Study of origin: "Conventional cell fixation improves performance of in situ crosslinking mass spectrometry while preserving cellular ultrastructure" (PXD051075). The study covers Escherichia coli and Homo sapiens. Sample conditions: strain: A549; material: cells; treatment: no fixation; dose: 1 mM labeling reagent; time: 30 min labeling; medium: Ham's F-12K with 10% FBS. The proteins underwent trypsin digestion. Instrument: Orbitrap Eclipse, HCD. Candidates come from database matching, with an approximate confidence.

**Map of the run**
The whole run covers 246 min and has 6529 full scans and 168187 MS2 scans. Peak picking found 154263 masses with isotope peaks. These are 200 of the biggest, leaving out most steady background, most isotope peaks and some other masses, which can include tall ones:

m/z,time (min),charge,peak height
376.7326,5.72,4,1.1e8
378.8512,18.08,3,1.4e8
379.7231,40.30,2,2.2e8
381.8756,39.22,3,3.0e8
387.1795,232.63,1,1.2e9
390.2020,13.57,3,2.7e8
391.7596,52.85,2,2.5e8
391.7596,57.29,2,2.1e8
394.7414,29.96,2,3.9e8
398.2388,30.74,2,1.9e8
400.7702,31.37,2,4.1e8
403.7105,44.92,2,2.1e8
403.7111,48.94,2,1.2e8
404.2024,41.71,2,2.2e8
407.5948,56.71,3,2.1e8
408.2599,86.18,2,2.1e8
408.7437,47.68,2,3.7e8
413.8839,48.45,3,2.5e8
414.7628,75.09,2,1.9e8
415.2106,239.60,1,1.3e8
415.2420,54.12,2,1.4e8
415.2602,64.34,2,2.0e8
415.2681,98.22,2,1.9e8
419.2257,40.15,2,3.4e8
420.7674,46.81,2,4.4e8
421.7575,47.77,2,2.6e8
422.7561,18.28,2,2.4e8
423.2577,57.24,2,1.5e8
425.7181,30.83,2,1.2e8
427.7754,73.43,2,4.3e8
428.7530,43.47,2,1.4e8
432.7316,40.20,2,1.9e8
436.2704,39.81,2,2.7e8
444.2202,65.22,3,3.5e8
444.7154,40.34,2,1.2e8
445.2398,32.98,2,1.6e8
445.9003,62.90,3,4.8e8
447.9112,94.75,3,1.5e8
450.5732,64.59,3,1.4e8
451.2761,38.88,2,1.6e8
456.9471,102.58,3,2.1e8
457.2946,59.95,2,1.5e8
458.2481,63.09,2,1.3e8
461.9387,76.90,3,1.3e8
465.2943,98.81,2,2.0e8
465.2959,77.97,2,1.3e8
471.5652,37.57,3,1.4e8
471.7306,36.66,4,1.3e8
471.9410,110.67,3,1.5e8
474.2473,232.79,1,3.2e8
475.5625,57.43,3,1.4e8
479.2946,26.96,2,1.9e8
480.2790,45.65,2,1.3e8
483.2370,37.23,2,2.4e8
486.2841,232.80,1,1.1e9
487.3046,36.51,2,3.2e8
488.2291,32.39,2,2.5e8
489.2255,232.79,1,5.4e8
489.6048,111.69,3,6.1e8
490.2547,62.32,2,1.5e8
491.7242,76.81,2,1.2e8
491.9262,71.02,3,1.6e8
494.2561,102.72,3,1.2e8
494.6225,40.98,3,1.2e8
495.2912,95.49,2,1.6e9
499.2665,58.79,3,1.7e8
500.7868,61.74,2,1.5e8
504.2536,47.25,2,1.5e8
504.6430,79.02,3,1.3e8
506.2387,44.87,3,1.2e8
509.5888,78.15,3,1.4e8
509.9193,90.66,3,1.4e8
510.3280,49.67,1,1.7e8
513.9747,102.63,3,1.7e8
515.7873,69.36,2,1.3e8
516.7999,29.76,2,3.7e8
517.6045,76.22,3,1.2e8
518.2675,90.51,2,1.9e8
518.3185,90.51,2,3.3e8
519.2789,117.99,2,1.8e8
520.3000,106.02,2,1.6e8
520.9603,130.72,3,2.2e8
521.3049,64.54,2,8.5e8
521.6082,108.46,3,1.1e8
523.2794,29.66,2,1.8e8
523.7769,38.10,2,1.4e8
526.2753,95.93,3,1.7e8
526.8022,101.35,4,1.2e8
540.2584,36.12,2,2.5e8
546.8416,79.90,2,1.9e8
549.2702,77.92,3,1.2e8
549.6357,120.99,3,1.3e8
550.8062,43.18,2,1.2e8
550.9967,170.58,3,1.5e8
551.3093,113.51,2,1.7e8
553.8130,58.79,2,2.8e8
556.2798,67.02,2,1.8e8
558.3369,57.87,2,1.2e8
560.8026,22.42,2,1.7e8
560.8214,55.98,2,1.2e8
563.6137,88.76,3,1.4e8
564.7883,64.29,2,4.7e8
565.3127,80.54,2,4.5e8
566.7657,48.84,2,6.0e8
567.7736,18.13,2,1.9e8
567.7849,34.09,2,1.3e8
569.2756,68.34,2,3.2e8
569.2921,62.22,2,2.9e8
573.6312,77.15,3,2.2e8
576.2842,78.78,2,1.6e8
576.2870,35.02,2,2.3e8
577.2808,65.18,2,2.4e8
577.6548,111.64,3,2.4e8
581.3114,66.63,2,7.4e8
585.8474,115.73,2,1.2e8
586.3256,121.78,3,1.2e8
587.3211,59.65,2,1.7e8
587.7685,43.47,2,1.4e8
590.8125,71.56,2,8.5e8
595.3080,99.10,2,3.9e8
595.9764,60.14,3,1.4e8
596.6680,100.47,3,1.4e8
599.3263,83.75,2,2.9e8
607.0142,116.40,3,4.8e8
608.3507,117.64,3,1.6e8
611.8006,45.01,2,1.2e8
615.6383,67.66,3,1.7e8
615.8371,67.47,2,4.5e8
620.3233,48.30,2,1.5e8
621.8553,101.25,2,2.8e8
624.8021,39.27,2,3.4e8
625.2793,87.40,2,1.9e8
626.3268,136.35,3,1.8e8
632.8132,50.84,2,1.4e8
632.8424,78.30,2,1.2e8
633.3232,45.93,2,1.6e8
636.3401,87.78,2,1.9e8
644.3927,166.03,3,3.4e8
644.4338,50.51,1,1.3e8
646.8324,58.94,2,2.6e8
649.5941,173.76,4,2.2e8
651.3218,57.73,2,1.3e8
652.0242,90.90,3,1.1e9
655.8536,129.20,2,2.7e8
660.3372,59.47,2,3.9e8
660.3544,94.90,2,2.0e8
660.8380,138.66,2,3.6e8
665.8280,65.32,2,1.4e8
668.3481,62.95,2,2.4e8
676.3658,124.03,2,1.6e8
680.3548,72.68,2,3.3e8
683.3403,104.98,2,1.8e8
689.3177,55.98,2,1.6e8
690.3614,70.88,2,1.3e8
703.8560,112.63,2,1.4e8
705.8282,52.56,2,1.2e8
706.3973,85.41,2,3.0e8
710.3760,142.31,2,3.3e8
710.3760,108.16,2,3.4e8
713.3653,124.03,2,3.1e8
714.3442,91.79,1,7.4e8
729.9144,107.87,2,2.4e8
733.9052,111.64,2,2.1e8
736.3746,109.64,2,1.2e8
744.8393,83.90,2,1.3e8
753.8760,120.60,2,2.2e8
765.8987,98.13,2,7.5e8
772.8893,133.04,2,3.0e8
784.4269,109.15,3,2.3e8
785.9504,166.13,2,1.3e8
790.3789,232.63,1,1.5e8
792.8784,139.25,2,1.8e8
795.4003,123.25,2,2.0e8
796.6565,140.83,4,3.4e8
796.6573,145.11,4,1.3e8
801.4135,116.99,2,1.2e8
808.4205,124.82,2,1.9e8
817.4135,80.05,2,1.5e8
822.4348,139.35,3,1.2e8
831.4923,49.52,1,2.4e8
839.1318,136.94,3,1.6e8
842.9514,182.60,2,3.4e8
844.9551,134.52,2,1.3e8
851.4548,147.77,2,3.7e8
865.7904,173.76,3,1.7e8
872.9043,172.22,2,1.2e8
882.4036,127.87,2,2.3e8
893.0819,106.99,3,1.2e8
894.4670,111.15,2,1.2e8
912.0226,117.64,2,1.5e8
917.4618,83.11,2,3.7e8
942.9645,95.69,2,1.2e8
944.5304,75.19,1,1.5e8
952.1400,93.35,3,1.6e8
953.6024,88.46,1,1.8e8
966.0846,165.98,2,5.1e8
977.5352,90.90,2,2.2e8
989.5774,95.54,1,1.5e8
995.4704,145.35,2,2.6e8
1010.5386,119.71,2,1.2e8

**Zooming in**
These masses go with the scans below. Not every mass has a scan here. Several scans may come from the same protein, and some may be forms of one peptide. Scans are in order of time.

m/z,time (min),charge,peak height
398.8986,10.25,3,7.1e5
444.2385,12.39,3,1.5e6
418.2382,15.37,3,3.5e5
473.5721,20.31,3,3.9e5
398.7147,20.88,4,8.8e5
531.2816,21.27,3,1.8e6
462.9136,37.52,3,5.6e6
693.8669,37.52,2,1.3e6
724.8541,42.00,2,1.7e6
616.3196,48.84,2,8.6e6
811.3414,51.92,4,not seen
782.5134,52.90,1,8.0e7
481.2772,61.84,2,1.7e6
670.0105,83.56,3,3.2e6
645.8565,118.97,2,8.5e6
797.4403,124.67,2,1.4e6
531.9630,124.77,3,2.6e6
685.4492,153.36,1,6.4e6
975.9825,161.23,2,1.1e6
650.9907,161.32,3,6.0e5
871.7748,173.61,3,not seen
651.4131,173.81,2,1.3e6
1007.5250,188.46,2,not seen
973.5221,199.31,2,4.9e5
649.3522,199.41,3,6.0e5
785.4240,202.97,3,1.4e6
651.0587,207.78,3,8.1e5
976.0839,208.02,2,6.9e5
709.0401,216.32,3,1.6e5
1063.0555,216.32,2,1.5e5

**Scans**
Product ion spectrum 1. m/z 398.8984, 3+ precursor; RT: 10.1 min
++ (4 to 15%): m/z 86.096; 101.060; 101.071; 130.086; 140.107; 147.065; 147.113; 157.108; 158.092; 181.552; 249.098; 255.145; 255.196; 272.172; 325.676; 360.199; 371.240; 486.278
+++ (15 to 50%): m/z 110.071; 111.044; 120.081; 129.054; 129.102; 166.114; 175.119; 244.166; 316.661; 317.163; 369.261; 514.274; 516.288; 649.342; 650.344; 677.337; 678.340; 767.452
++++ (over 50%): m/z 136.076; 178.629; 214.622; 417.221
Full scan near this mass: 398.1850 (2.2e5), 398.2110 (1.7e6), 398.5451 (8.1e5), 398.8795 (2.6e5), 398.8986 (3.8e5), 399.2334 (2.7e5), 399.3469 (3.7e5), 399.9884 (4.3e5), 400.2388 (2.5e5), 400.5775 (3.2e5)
Fragment ions:
86.096: imm(L/I)
110.071: imm(H)
157.108: b2++
158.092: y1-NH3+
175.119: y1+
214.622: b3++
767.452: y7+
Best candidate: RRDALTGHLR
Conf.: strong, 90%
Not ruled out: none found

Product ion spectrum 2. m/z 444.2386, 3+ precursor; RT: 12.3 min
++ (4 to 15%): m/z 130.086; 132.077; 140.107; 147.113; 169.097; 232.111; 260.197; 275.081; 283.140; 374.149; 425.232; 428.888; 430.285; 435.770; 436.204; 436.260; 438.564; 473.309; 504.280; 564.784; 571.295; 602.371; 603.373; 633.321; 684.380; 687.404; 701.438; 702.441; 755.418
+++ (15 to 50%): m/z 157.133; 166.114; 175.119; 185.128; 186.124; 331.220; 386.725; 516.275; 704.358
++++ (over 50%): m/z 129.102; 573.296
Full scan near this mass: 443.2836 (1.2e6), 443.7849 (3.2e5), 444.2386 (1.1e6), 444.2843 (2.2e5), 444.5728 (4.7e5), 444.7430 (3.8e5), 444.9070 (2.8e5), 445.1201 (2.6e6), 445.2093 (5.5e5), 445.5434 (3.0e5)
Fragment ions:
157.133: internal-AI-CO
166.114: y2++
169.097: b2-NH3+
175.119: y1+
185.128: internal-AI
186.124: b2+
275.081: internal-NC[Carbamidomethyl]
283.140: b3-NH3+
331.220: y2+
374.149: internal-NC[Carbamidomethyl]V
386.725: y7++
425.232: y11+++
436.260: y8++
438.564: precursor-NH3+++
516.275: y9++
564.784: y10-NH3++
571.295: y5-NH3+
573.296: y10++
684.380: y6-NH3+
755.418: y7-NH3+
Best candidate: GKNC[Carbamidomethyl]VAIAADRR
Conf.: very strong, 99%
Not ruled out: none found

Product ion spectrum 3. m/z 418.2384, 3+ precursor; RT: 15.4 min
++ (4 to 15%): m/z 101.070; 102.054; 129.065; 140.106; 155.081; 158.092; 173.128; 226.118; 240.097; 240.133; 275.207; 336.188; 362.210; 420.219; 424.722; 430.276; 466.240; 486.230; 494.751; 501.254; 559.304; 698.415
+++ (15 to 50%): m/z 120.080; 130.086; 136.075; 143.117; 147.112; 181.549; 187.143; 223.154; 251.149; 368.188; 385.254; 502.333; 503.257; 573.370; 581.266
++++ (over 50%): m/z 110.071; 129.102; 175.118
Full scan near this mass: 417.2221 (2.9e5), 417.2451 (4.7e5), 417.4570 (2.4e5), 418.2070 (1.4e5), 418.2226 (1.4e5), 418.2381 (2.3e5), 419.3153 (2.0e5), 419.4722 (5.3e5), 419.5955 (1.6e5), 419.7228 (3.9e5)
Fragment ions:
101.070: imm(Q)
110.071: imm(H)
129.102: y1-H2O+
130.086: y1-NH3+
147.112: y1+
223.154: a2+
251.149: b2+
275.207: y2+
385.254: y3-H2O+
466.240: b5+
502.333: y4+
573.370: y5+
581.266: b6+
Best candidate: HLSAGDVAVQKK
Conf.: very strong, 99%
Not ruled out: none found

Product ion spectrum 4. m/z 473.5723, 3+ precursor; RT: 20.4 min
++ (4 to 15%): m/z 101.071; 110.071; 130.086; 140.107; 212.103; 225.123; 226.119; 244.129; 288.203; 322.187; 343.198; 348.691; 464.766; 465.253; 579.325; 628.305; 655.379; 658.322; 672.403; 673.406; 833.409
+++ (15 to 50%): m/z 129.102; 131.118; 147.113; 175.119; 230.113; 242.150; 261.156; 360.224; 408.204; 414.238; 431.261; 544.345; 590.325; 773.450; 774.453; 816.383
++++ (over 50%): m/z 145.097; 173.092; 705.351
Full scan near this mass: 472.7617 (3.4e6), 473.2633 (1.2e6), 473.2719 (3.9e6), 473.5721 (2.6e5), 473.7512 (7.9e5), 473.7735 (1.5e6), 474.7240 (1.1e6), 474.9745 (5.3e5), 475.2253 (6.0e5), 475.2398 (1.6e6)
Fragment ions:
129.102: y1-H2O+
130.086: y1-NH3+
147.113: y1+
414.238: y3-H2O+
579.325: y4+
628.305: b5+
Best candidate: LRDENPDFREK
Conf.: strong, 90%
Not ruled out: none found
Likely co-fragmented peptide: TATQLAVNK [z=2] - b2+ 173.092, y2+ 261.156, y3+ 360.224, y4+ 431.261, y5+ 544.345, y6+ 672.403, y7+ 773.450

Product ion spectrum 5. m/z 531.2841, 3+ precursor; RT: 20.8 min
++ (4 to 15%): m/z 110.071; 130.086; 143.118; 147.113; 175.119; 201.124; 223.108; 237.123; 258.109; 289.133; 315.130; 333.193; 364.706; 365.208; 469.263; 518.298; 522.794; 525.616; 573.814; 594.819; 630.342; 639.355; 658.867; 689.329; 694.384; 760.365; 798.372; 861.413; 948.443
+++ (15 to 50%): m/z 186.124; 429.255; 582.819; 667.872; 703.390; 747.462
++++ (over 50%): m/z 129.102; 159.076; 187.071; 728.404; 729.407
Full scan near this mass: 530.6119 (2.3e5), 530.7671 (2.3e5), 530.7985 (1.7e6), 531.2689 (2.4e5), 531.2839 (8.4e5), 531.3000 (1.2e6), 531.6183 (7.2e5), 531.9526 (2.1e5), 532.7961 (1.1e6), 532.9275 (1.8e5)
Fragment ions:
110.071: imm(H)
129.102: y1-H2O+
130.086: y1-NH3+
147.113: y1+
159.076: a2+
187.071: b2+
258.109: b3+
289.133: internal-C[Carbamidomethyl]K
315.130: b4+
469.263: y12+++
518.298: y8++
573.814: y9-H2O++
582.819: y9++
639.355: y10++
658.867: y11-H2O++
667.872: y11++
694.384: y12-H2O++
703.390: y12++
747.462: y6+
Best candidate: DAAGLEC[Carbamidomethyl]KPRPLHK
Conf.: very strong, 99%
Not ruled out: none found

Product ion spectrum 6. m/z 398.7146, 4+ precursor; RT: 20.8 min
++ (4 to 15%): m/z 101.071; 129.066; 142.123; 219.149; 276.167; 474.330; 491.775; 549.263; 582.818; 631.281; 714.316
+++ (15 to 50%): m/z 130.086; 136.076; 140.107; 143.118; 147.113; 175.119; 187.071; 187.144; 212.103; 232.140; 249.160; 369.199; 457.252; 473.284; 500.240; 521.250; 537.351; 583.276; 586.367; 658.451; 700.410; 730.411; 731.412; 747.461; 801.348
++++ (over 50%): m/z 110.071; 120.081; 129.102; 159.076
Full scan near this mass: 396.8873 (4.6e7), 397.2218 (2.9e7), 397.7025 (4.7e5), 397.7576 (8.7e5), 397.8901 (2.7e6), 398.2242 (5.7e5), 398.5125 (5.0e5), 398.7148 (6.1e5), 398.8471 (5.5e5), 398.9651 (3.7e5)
The same neutral mass as scan 5, in a different charge state and at about the same time. The peaks in common include that scan's b2+, y1+, y6+ and y9++.
Fragment ions:
110.071: imm(H)
129.102: y1-H2O+
130.086: y1-NH3+
147.113: y1+
159.076: a2+
187.071: b2+
582.818: y9++
747.461: y6+
Best candidate: DAAGLEC[Carbamidomethyl]KPRPLHK
Conf.: strong, 90%
Not ruled out: none found

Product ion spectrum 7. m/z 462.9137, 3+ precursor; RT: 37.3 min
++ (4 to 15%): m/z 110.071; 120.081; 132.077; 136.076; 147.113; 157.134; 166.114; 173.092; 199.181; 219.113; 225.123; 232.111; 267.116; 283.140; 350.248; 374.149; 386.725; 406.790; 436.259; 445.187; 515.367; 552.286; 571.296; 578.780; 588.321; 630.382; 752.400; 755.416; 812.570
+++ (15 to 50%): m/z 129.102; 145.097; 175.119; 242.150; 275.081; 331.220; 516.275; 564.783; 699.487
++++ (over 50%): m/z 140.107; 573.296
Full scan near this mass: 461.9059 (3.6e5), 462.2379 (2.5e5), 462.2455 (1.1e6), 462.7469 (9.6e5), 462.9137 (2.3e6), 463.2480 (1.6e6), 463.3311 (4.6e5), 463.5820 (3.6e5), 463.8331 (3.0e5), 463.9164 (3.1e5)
Relative to scan 2, the neutral mass is about 56.03 Da heavier. Shared peaks include scan 2's y1+, y2+, y2++, y7++, y8++, y9++ and y10++. Shifted by that mass: that scan's b2+ to 242.150.
Fragment ions:
166.114: y2++
175.119: y1+
225.123: b2-NH3+
242.150: b2+
275.081: internal-NC[Carbamidomethyl]
331.220: y2+
374.149: internal-NC[Carbamidomethyl]V
386.725: y7++
436.259: y8++
445.187: internal-NC[Carbamidomethyl]VA
516.275: y9++
564.783: y10-NH3++
571.296: y5-NH3+
573.296: y10++
588.321: y5+
755.416: y7-NH3+
Best candidate: GK[Propionyl]NC[Carbamidomethyl]VAIAADRR
Conf.: strong, 90%
Not ruled out: none found

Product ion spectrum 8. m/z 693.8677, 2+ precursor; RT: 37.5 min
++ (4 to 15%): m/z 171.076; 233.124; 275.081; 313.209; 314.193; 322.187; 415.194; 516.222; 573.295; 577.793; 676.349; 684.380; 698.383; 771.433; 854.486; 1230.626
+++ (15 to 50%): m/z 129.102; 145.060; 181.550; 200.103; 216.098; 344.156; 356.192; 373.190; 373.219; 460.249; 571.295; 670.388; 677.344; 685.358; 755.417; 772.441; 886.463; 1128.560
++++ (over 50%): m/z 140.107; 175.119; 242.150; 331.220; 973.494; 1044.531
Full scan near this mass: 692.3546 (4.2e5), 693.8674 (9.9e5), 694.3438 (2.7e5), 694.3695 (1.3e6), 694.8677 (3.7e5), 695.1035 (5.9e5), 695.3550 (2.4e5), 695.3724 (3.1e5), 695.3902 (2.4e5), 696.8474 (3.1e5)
The same neutral mass as scan 7, at another charge and at about the same time. Recurring here: that scan's b2+, y1+, y2+ and y10++.
Fragment ions:
175.119: y1+
242.150: b2+
313.209: y2-H2O+
314.193: y2-NH3+
331.220: y2+
356.192: b3+
516.222: b4+
571.295: y5-NH3+
573.295: y10++
684.380: y6-NH3+
685.358: precursor-NH3++
755.417: y7-NH3+
772.441: y7+
854.486: y8-NH3+
1128.560: y10-NH3+
Best candidate: GK[Propionyl]NC[Carbamidomethyl]VAIAADRR
Conf.: strong, 90%
Not ruled out: none found

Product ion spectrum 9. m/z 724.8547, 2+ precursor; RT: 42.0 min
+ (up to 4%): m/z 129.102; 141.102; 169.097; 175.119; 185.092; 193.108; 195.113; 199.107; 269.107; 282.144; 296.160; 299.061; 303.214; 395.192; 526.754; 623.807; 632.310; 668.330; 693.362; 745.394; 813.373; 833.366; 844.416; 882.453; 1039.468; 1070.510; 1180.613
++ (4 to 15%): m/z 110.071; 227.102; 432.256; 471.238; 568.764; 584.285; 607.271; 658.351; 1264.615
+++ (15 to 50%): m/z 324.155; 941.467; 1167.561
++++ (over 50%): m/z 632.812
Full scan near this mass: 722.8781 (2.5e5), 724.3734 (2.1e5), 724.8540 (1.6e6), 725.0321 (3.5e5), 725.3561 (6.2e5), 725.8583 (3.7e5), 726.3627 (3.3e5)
Fragment ions:
129.102: y1-H2O+
141.102: internal-AP-CO
169.097: internal-AP
185.092: b2+
195.113: internal-PP
199.107: internal-PE-CO
227.102: internal-PE
282.144: b3+
303.214: y2+
324.155: internal-PPE
395.192: internal-APPE
432.256: y3+
471.238: y8++
526.754: y9-H2O++
584.285: y10++
607.271: internal-PPEPGE
623.807: y11-H2O++
632.812: y11++
658.351: y5+
668.330: y12++
844.416: y7+
941.467: y8+
1070.510: y9+
1167.561: y10+
1264.615: y11+
Best candidate: [Acetyl]-AAPPEPGEPEERK
Conf.: very strong, 99%
Not ruled out: none found

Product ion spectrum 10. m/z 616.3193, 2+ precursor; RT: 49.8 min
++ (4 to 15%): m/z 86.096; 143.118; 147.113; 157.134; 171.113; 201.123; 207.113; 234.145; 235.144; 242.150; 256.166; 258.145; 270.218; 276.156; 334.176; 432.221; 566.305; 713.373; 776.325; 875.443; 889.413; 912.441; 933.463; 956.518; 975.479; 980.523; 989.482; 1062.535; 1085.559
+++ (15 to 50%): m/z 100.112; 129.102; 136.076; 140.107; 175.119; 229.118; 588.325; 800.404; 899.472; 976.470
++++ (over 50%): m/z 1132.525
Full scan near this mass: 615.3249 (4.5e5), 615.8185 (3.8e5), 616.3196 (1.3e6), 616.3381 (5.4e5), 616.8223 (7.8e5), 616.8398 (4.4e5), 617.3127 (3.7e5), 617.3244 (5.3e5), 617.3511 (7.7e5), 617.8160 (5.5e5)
Fragment ions:
86.096: imm(L/I)
175.119: y1+
242.150: b2+
432.221: y4+
875.443: y8+
989.482: y9+
Best candidate: GK[Propionyl]NC[Carbamidomethyl]VAIAADR picked at isotope +1
Conf.: weak, 40%
Not ruled out: anything else (weak, 60%)

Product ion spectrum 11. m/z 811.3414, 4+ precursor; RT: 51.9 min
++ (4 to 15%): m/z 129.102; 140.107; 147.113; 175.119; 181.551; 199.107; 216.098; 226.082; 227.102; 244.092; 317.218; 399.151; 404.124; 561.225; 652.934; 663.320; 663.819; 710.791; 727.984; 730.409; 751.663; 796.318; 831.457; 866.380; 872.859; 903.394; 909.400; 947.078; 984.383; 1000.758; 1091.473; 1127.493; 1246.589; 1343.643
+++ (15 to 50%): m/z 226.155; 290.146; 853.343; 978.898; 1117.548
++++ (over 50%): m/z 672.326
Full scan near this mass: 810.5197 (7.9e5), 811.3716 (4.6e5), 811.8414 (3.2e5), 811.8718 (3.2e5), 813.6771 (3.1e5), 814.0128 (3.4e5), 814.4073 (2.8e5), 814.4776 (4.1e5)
Fragment ions:
175.119: y1+
216.098: a2+
226.082: b2-H2O+
226.155: internal-PK
244.092: b2+
290.146: y2+
404.124: b3+
561.225: y10++
652.934: y21+++
727.984: y23+++
751.663: y24+++
796.318: y7+
853.343: y8+
866.380: y26+++
872.859: y19++
903.394: b17-H2O++
947.078: y28+++
978.898: y21++
984.383: y9+
1091.473: y23++
Best candidate: NEC[Carbamidomethyl]NQC[Carbamidomethyl]K[Propionyl]APKPDGPGGGPGGSHMGGNYGDDR
Conf.: very weak, 35%
Not ruled out: anything else (moderate, 65%)

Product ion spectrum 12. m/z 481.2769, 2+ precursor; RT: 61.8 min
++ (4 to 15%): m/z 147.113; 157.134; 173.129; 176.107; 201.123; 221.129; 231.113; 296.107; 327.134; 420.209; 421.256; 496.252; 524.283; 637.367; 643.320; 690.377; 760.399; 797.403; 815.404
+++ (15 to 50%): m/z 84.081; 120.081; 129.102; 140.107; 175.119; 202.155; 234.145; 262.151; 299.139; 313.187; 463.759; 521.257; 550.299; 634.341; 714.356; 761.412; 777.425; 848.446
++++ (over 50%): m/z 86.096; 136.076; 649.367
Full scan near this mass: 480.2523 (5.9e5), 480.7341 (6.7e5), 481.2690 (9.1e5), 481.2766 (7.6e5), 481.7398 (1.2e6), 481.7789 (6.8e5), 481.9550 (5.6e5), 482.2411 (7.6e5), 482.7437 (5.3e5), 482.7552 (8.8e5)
Fragment ions: none
Best candidate: unassigned

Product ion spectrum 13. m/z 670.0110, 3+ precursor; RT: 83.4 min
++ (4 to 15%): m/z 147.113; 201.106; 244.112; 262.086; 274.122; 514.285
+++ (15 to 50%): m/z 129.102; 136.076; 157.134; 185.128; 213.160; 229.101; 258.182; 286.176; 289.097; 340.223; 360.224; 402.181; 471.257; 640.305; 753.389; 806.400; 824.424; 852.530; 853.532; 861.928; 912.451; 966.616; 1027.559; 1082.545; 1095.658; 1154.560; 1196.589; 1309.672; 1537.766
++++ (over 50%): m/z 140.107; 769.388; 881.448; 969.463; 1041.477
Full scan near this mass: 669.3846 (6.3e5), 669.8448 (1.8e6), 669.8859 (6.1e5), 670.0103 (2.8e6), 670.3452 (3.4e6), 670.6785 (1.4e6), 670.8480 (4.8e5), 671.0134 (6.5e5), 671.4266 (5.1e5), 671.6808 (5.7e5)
Fragment ions:
129.102: y1-H2O+
136.076: imm(Y)
147.113: y1+
157.134: a1+
201.106: internal-PM-CO
229.101: internal-PM
258.182: a2+
286.176: b2+
471.257: b4+
769.388: y13++
806.400: y7+
861.928: y15++
912.451: y16++
969.463: y8+
1082.545: y9+
1196.589: y10+
1309.672: y11+
1537.766: y13+
Best candidate: K[Propionyl]TGQPMINLYTDRETGK
Conf.: moderate, 65%
Not ruled out: [Propionyl]-KTGQPMINLYTDRETGK (very weak, 25%)

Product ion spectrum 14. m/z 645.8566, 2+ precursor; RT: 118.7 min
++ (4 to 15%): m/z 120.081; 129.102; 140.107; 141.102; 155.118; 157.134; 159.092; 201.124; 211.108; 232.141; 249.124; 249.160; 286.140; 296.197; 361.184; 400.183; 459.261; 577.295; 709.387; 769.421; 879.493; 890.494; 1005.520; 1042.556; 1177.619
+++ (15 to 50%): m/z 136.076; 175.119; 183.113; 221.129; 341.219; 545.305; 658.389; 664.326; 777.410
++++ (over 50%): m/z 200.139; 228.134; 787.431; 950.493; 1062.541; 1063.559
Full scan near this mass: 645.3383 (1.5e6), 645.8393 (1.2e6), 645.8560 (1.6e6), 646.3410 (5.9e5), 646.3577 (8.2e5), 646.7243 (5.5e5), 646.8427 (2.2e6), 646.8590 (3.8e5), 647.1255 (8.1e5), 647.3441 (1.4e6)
Fragment ions:
136.076: imm(Y)
175.119: y1+
200.139: a2+
211.108: b2-NH3+
228.134: b2+
232.141: y2+
341.219: b3+
361.184: y3+
545.305: y4+
658.389: y5+
769.421: y6-H2O+
787.431: y6+
950.493: y7+
1042.556: b8-NH3+
1177.619: y9+
Best candidate: LNLYELK[Propionyl]EGR
Conf.: strong, 90%
Not ruled out: none found

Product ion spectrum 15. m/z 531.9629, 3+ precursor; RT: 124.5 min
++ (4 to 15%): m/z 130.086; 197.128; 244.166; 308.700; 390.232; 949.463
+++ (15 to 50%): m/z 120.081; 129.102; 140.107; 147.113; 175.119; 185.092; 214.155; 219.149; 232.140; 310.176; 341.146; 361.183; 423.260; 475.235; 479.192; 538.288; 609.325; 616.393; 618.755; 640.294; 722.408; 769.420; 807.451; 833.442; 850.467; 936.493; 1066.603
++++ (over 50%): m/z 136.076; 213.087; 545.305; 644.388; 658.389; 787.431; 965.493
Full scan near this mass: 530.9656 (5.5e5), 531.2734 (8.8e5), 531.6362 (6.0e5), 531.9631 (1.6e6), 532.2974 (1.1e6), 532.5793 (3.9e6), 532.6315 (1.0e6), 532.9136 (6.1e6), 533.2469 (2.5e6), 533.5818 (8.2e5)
Compared with scan 14, the neutral mass is about 303.17 Da heavier. The peaks in common include that scan's y1+, y2+, y3+, y4+, y5+ and y6+. Shifted by that mass: scan 14's b3+ to 644.388 (b5+ here).
Fragment ions:
120.081: imm(F)
136.076: imm(Y)
175.119: y1+
232.140: y2+
361.183: y3+
545.305: y4+
616.393: a5+
644.388: b5+
658.389: y5+
769.420: y6-H2O+
787.431: y6+
807.451: b6+
936.493: b7+
Best candidate: FRLNLYELK[Propionyl]EGR
Conf.: strong, 90%
Not ruled out: none found

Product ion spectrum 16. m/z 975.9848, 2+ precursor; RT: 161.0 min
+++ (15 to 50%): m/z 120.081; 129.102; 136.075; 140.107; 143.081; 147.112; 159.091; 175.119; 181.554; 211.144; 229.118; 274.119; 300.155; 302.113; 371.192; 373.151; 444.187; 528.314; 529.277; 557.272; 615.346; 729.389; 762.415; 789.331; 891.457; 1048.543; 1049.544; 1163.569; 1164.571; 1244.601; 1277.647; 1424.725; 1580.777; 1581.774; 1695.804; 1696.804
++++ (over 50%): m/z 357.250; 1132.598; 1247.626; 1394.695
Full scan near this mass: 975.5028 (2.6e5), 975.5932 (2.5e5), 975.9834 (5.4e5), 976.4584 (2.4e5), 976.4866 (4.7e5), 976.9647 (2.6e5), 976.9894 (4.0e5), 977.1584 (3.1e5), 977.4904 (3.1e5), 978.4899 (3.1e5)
Fragment ions:
120.081: imm(F)
129.102: y1-H2O+
143.081: b2+
147.112: y1+
159.091: imm(W)
211.144: internal-PI
229.118: internal-ID
274.119: internal-DW-CO
300.155: internal-AID
302.113: internal-DW
357.250: y3+
371.192: b4+
528.314: y5+
529.277: a5+
557.272: b5+
615.346: y6+
762.415: y7+
891.457: y8+
1132.598: y10+
1247.626: y11+
1394.695: y12+
1580.777: y13+
1581.774: y13+ iso1
1695.804: y14+
1696.804: y14+ iso1
Best candidate: AAIDWFDGK[Propionyl]EFSGNPIK
Conf.: strong, 90%
Not ruled out: none found

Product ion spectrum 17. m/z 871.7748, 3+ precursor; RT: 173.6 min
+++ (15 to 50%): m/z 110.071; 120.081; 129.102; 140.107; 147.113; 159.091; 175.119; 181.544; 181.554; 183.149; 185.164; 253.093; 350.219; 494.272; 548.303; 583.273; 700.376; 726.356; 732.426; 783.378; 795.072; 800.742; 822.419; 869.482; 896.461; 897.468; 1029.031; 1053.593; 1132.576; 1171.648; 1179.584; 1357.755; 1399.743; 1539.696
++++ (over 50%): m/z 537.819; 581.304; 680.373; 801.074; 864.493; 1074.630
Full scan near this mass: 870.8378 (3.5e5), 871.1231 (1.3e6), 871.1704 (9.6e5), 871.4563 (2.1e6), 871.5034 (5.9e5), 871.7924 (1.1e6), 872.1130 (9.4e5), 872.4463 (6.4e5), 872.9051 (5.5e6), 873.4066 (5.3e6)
Fragment ions:
120.081: imm(F)
159.091: imm(W)
175.119: y1+
494.272: y4+
581.304: y5+
680.373: y6+
1029.031: y18++
1171.648: y10-H2O+
1179.584: y20++
Best candidate: AAIDWFDGKEFSGNPIK[Carbamidomethyl]VSFATR
Conf.: very weak, 10%
Not ruled out: AAIDWFD[Carbamidomethyl]GKEFSGNPIKVSFATR (very weak, 10%); AAIDWFDGK[Carbamidomethyl]EFSGNPIKVSFATR (very weak, 10%); anything else (moderate, 70%)

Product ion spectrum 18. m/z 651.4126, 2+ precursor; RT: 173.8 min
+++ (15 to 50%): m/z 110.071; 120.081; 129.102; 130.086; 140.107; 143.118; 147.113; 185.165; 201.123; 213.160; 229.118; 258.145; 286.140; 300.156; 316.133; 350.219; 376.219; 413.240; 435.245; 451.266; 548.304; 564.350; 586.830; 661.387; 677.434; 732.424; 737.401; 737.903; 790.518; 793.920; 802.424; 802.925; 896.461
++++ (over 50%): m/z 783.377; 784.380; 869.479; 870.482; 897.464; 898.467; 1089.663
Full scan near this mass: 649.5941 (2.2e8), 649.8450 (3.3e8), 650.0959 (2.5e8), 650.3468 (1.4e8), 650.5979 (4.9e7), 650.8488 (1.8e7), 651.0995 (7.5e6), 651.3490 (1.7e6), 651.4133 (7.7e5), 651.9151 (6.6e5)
Fragment ions:
185.165: a2+
213.160: b2+
451.266: y3+
564.350: y4+
677.434: y5+
790.518: y6+
1089.663: y8+
Best candidate: VLDK[Propionyl]LLLYLR
Conf.: strong, 90%
Not ruled out: none found

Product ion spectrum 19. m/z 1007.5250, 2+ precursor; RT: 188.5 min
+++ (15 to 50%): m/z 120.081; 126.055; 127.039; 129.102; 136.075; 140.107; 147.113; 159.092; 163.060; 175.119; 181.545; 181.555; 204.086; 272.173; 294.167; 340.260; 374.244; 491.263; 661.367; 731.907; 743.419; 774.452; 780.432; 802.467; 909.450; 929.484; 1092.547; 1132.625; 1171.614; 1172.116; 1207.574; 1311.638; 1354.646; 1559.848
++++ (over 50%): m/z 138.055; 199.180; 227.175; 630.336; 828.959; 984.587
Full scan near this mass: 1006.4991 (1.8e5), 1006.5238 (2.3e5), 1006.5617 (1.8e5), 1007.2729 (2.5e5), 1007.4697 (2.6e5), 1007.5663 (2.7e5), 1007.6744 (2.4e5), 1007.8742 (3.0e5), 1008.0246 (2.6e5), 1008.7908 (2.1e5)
Fragment ions: none
Best candidate: unassigned

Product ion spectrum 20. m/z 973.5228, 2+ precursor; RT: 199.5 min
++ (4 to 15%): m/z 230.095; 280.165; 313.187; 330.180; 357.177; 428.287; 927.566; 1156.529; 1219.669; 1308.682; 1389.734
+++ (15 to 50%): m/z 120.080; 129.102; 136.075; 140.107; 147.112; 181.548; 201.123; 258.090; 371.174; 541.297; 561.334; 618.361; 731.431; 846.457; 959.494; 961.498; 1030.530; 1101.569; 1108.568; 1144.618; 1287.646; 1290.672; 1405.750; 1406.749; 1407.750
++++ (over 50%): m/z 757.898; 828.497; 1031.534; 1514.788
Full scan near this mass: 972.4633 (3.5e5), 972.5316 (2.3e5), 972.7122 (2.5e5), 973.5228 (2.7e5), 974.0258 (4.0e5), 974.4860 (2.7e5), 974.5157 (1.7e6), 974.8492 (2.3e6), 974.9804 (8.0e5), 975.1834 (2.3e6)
Fragment ions:
120.080: imm(F)
129.102: y1-H2O+
136.075: imm(Y)
147.112: y1+
201.123: a2+
357.177: b3+
541.297: b4+
561.334: y5+
618.361: y6+
828.497: y8+
927.566: y9+
1219.669: y11+
1405.750: y12+
1406.749: y12+ iso1
Best candidate: DIQK[Propionyl]WEYVPLGPFLGK
Conf.: strong, 90%
Not ruled out: none found

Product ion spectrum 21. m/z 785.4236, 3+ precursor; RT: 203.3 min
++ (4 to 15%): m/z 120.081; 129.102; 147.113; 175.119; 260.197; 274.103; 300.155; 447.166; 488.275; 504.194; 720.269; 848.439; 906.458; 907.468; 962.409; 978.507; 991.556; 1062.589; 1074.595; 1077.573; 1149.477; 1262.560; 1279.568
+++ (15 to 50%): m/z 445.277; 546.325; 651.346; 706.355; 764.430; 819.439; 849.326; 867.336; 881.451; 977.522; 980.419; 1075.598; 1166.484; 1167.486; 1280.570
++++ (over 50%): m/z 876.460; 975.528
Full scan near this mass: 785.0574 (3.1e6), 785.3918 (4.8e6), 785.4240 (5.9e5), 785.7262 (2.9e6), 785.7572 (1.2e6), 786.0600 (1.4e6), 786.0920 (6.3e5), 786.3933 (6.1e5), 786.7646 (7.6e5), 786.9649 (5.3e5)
Fragment ions:
175.119: y1+
651.346: y4+
764.430: y5+
975.528: b8+
991.556: y7+
1062.589: y8+
Best candidate: QIKPYTLMSMVANLLYEK[Propionyl]R
Conf.: weak, 40%
Not ruled out: anything else (weak, 60%)

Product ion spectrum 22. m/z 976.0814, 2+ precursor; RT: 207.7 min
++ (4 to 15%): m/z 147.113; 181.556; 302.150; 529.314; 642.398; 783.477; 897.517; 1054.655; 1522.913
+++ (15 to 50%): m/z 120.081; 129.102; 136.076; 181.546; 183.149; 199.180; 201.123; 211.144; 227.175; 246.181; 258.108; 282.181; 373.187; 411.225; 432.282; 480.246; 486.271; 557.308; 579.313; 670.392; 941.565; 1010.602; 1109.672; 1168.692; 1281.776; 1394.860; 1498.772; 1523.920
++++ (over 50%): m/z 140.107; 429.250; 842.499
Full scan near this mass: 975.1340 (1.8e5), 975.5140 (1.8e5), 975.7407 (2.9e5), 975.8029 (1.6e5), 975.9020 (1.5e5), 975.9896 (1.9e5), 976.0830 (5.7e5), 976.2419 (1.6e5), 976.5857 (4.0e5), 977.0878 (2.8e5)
Fragment ions:
120.081: imm(F)
129.102: y1-H2O+
147.113: y1+
183.149: internal-PL-CO
199.180: internal-IL-CO
211.144: internal-PL
227.175: internal-IL
246.181: y2+
282.181: b2+
302.150: internal-PFG
373.187: internal-PFGA
411.225: internal-PLAE
429.250: b3+
432.282: y4+
486.271: b4+
529.314: a5+
557.308: b5+
642.398: a6+
670.392: b6+
783.477: b7+
842.499: y8+
897.517: b8+
941.565: y9+
1010.602: b9+
1054.655: y10+
1109.672: b10+
1168.692: y11+
1281.776: y12+
1394.860: y13+
1522.913: y15+
1523.920: y15+ iso1
Best candidate: K[Propionyl]PFGAILNLVPLAESVVK
Conf.: strong, 90%
Not ruled out: none found

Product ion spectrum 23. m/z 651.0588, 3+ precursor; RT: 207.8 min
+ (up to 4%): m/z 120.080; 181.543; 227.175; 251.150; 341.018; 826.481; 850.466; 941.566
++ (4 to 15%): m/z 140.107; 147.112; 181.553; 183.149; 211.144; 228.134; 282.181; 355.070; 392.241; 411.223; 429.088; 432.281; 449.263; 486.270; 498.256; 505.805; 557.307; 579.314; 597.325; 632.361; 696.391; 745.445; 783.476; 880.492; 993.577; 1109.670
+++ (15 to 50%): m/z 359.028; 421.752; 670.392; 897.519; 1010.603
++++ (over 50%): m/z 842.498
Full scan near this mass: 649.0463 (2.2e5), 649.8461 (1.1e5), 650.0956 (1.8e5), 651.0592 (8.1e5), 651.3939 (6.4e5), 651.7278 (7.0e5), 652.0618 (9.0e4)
Same neutral mass as scan 22, in a different charge state and at about the same time. A modification may sit on another residue here, which would move the fragments between the two sites. Shared peaks include that scan's b7+, b8+, b9+, b10+, y1+, y4+, y8+ and y9+.
Fragment ions:
120.080: imm(F)
147.112: y1+
183.149: internal-PL-CO
211.144: internal-PL
227.175: internal-IL
228.134: internal-LN
282.181: b2+
392.241: b7++
411.223: internal-PLAE
421.752: y8++
432.281: y4+
449.263: b8++
486.270: b4+
498.256: internal-PLAES
505.805: b9++
557.307: b5+
597.325: internal-PLAESV
632.361: y6+
670.392: b6+
745.445: y7+
783.476: b7+
842.498: y8+
880.492: b8-NH3+
897.519: b8+
941.566: y9+
993.577: b9-NH3+
1010.603: b9+
1109.670: b10+
Best candidate: [Propionyl]-KPFGAILNLVPLAESVVK
Conf.: weak, 55%
Not ruled out: K[Propionyl]PFGAILNLVPLAESVVK (very weak, 20%); anything else (very weak, 25%)

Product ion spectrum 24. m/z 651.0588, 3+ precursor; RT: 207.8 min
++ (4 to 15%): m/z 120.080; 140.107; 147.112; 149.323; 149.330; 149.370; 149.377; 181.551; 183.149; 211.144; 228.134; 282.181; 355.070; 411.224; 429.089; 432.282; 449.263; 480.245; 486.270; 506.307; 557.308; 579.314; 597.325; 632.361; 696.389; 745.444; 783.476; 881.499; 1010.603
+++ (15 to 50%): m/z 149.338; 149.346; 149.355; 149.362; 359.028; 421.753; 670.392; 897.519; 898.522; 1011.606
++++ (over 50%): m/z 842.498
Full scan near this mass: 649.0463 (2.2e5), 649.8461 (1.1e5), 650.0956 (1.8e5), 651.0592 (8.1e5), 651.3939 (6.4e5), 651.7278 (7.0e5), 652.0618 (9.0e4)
The same neutral mass as scan 22, in a different charge state and at about the same time. Recurring here: scan 22's b5+, b6+, b7+, b8+, b9+, y1+, y4+ and y8+.
Fragment ions:
120.080: imm(F)
147.112: y1+
183.149: internal-PL-CO
211.144: internal-PL
228.134: internal-LN
282.181: b2+
411.224: internal-PLAE
421.753: y8++
432.282: y4+
449.263: b8++
486.270: b4+
557.308: b5+
597.325: internal-PLAESV
632.361: y6+
670.392: b6+
745.444: y7+
783.476: b7+
842.498: y8+
897.519: b8+
898.522: b8+ iso1
1010.603: b9+
Best candidate: K[Propionyl]PFGAILNLVPLAESVVK
Conf.: weak, 50%
Not ruled out: [Propionyl]-KPFGAILNLVPLAESVVK (very weak, 35%); anything else (very weak, 15%)

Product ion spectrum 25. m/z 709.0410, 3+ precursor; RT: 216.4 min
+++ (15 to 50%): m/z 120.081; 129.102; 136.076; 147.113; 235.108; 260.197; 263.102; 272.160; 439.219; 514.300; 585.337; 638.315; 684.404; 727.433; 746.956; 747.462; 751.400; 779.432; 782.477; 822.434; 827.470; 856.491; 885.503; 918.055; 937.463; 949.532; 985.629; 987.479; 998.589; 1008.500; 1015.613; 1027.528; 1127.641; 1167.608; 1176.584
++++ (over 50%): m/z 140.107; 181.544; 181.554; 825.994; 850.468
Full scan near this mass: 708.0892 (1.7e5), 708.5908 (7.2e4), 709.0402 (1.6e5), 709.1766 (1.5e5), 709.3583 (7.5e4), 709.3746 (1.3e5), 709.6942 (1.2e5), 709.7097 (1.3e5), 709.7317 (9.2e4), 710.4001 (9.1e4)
Fragment ions:
129.102: y1-H2O+
136.076: imm(Y)
147.113: y1+
439.219: y3+
779.432: y6+
827.470: b7+
850.468: y7+
949.532: y8+
1027.528: b9-H2O+
1167.608: y10+
1176.584: b10+
Best candidate: [Gln->pyro-Glu]-QIKPYTLMSMVANLLYEK
Conf.: strong, 90%
Not ruled out: none found

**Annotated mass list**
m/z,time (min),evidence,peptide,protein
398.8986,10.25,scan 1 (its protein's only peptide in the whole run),RRDALTGHLR,IKZF1 (or a close relative) (rests on one peptide)
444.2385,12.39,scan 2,GKNC[Carbamidomethyl]VAIAADRR,PSMB3
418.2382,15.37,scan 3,HLSAGDVAVQKK,GALNT10
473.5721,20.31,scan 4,LRDENPDFREK,FAR1
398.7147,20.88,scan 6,DAAGLEC[Carbamidomethyl]KPRPLHK,SRRT
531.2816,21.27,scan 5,DAAGLEC[Carbamidomethyl]KPRPLHK,SRRT
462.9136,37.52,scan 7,GK[Propionyl]NC[Carbamidomethyl]VAIAADRR,PSMB3
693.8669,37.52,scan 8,GK[Propionyl]NC[Carbamidomethyl]VAIAADRR,PSMB3
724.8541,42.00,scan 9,[Acetyl]-AAPPEPGEPEERK,COX20
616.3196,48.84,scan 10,GK[Propionyl]NC[Carbamidomethyl]VAIAADR picked at isotope +1 (only a guess),"PSMB3, if the peptide is right"
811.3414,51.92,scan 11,NEC[Carbamidomethyl]NQC[Carbamidomethyl]K[Propionyl]APKPDGPGGGPGGSHMGGNYGDDR (only a guess),"FUS, if the peptide is right"
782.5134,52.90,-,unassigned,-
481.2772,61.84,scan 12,unassigned,-
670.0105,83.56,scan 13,K[Propionyl]TGQPMINLYTDRETGK (site uncertain),FUS
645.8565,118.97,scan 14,LNLYELK[Propionyl]EGR,PSMB3
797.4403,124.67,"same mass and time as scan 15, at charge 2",FRLNLYELK[Propionyl]EGR,PSMB3
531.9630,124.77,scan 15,FRLNLYELK[Propionyl]EGR,PSMB3
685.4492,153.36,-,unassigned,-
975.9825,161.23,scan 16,AAIDWFDGK[Propionyl]EFSGNPIK,FUS
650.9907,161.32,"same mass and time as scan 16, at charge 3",AAIDWFDGK[Propionyl]EFSGNPIK,FUS
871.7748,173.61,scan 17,AAIDWFDGKEFSGNPIK[Carbamidomethyl]VSFATR (only a guess),"FUS, if the peptide is right"
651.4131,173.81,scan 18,VLDK[Propionyl]LLLYLR,SRRT
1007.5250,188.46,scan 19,unassigned,-
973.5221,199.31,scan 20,DIQK[Propionyl]WEYVPLGPFLGK,FAH
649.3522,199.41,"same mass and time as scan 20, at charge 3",DIQK[Propionyl]WEYVPLGPFLGK,FAH
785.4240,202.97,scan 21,QIKPYTLMSMVANLLYEK[Propionyl]R (only a guess),"PSMB3, if the peptide is right"
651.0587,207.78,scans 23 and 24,[Propionyl]-KPFGAILNLVPLAESVVK (uncertain),"TK1, if the peptide is right"
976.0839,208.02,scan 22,K[Propionyl]PFGAILNLVPLAESVVK,TK1
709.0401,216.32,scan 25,[Gln->pyro-Glu]-QIKPYTLMSMVANLLYEK,PSMB3
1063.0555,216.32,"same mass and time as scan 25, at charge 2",[Gln->pyro-Glu]-QIKPYTLMSMVANLLYEK,PSMB3

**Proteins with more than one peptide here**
- Scans 2, 7, 8, 14, 15 and 25: 4 peptides of Proteasome subunit beta type-3 (PSMB3, P49720). These scans cover residues 16-27 and 69-98 of its 205 residues. Scans 10 and 21 may belong here too.
- Scans 5, 6 and 18: 2 peptides of Serrate RNA effector molecule homolog (SRRT, Q9BXP5). These scans cover residues 406-419 and 608-617 of its 876 residues.
- Scans 13 and 16: 2 peptides of RNA-binding protein FUS (FUS, P35637). These scans cover residues 316-332 and 349-365 of its 526 residues. Scans 11 and 17 may belong here too.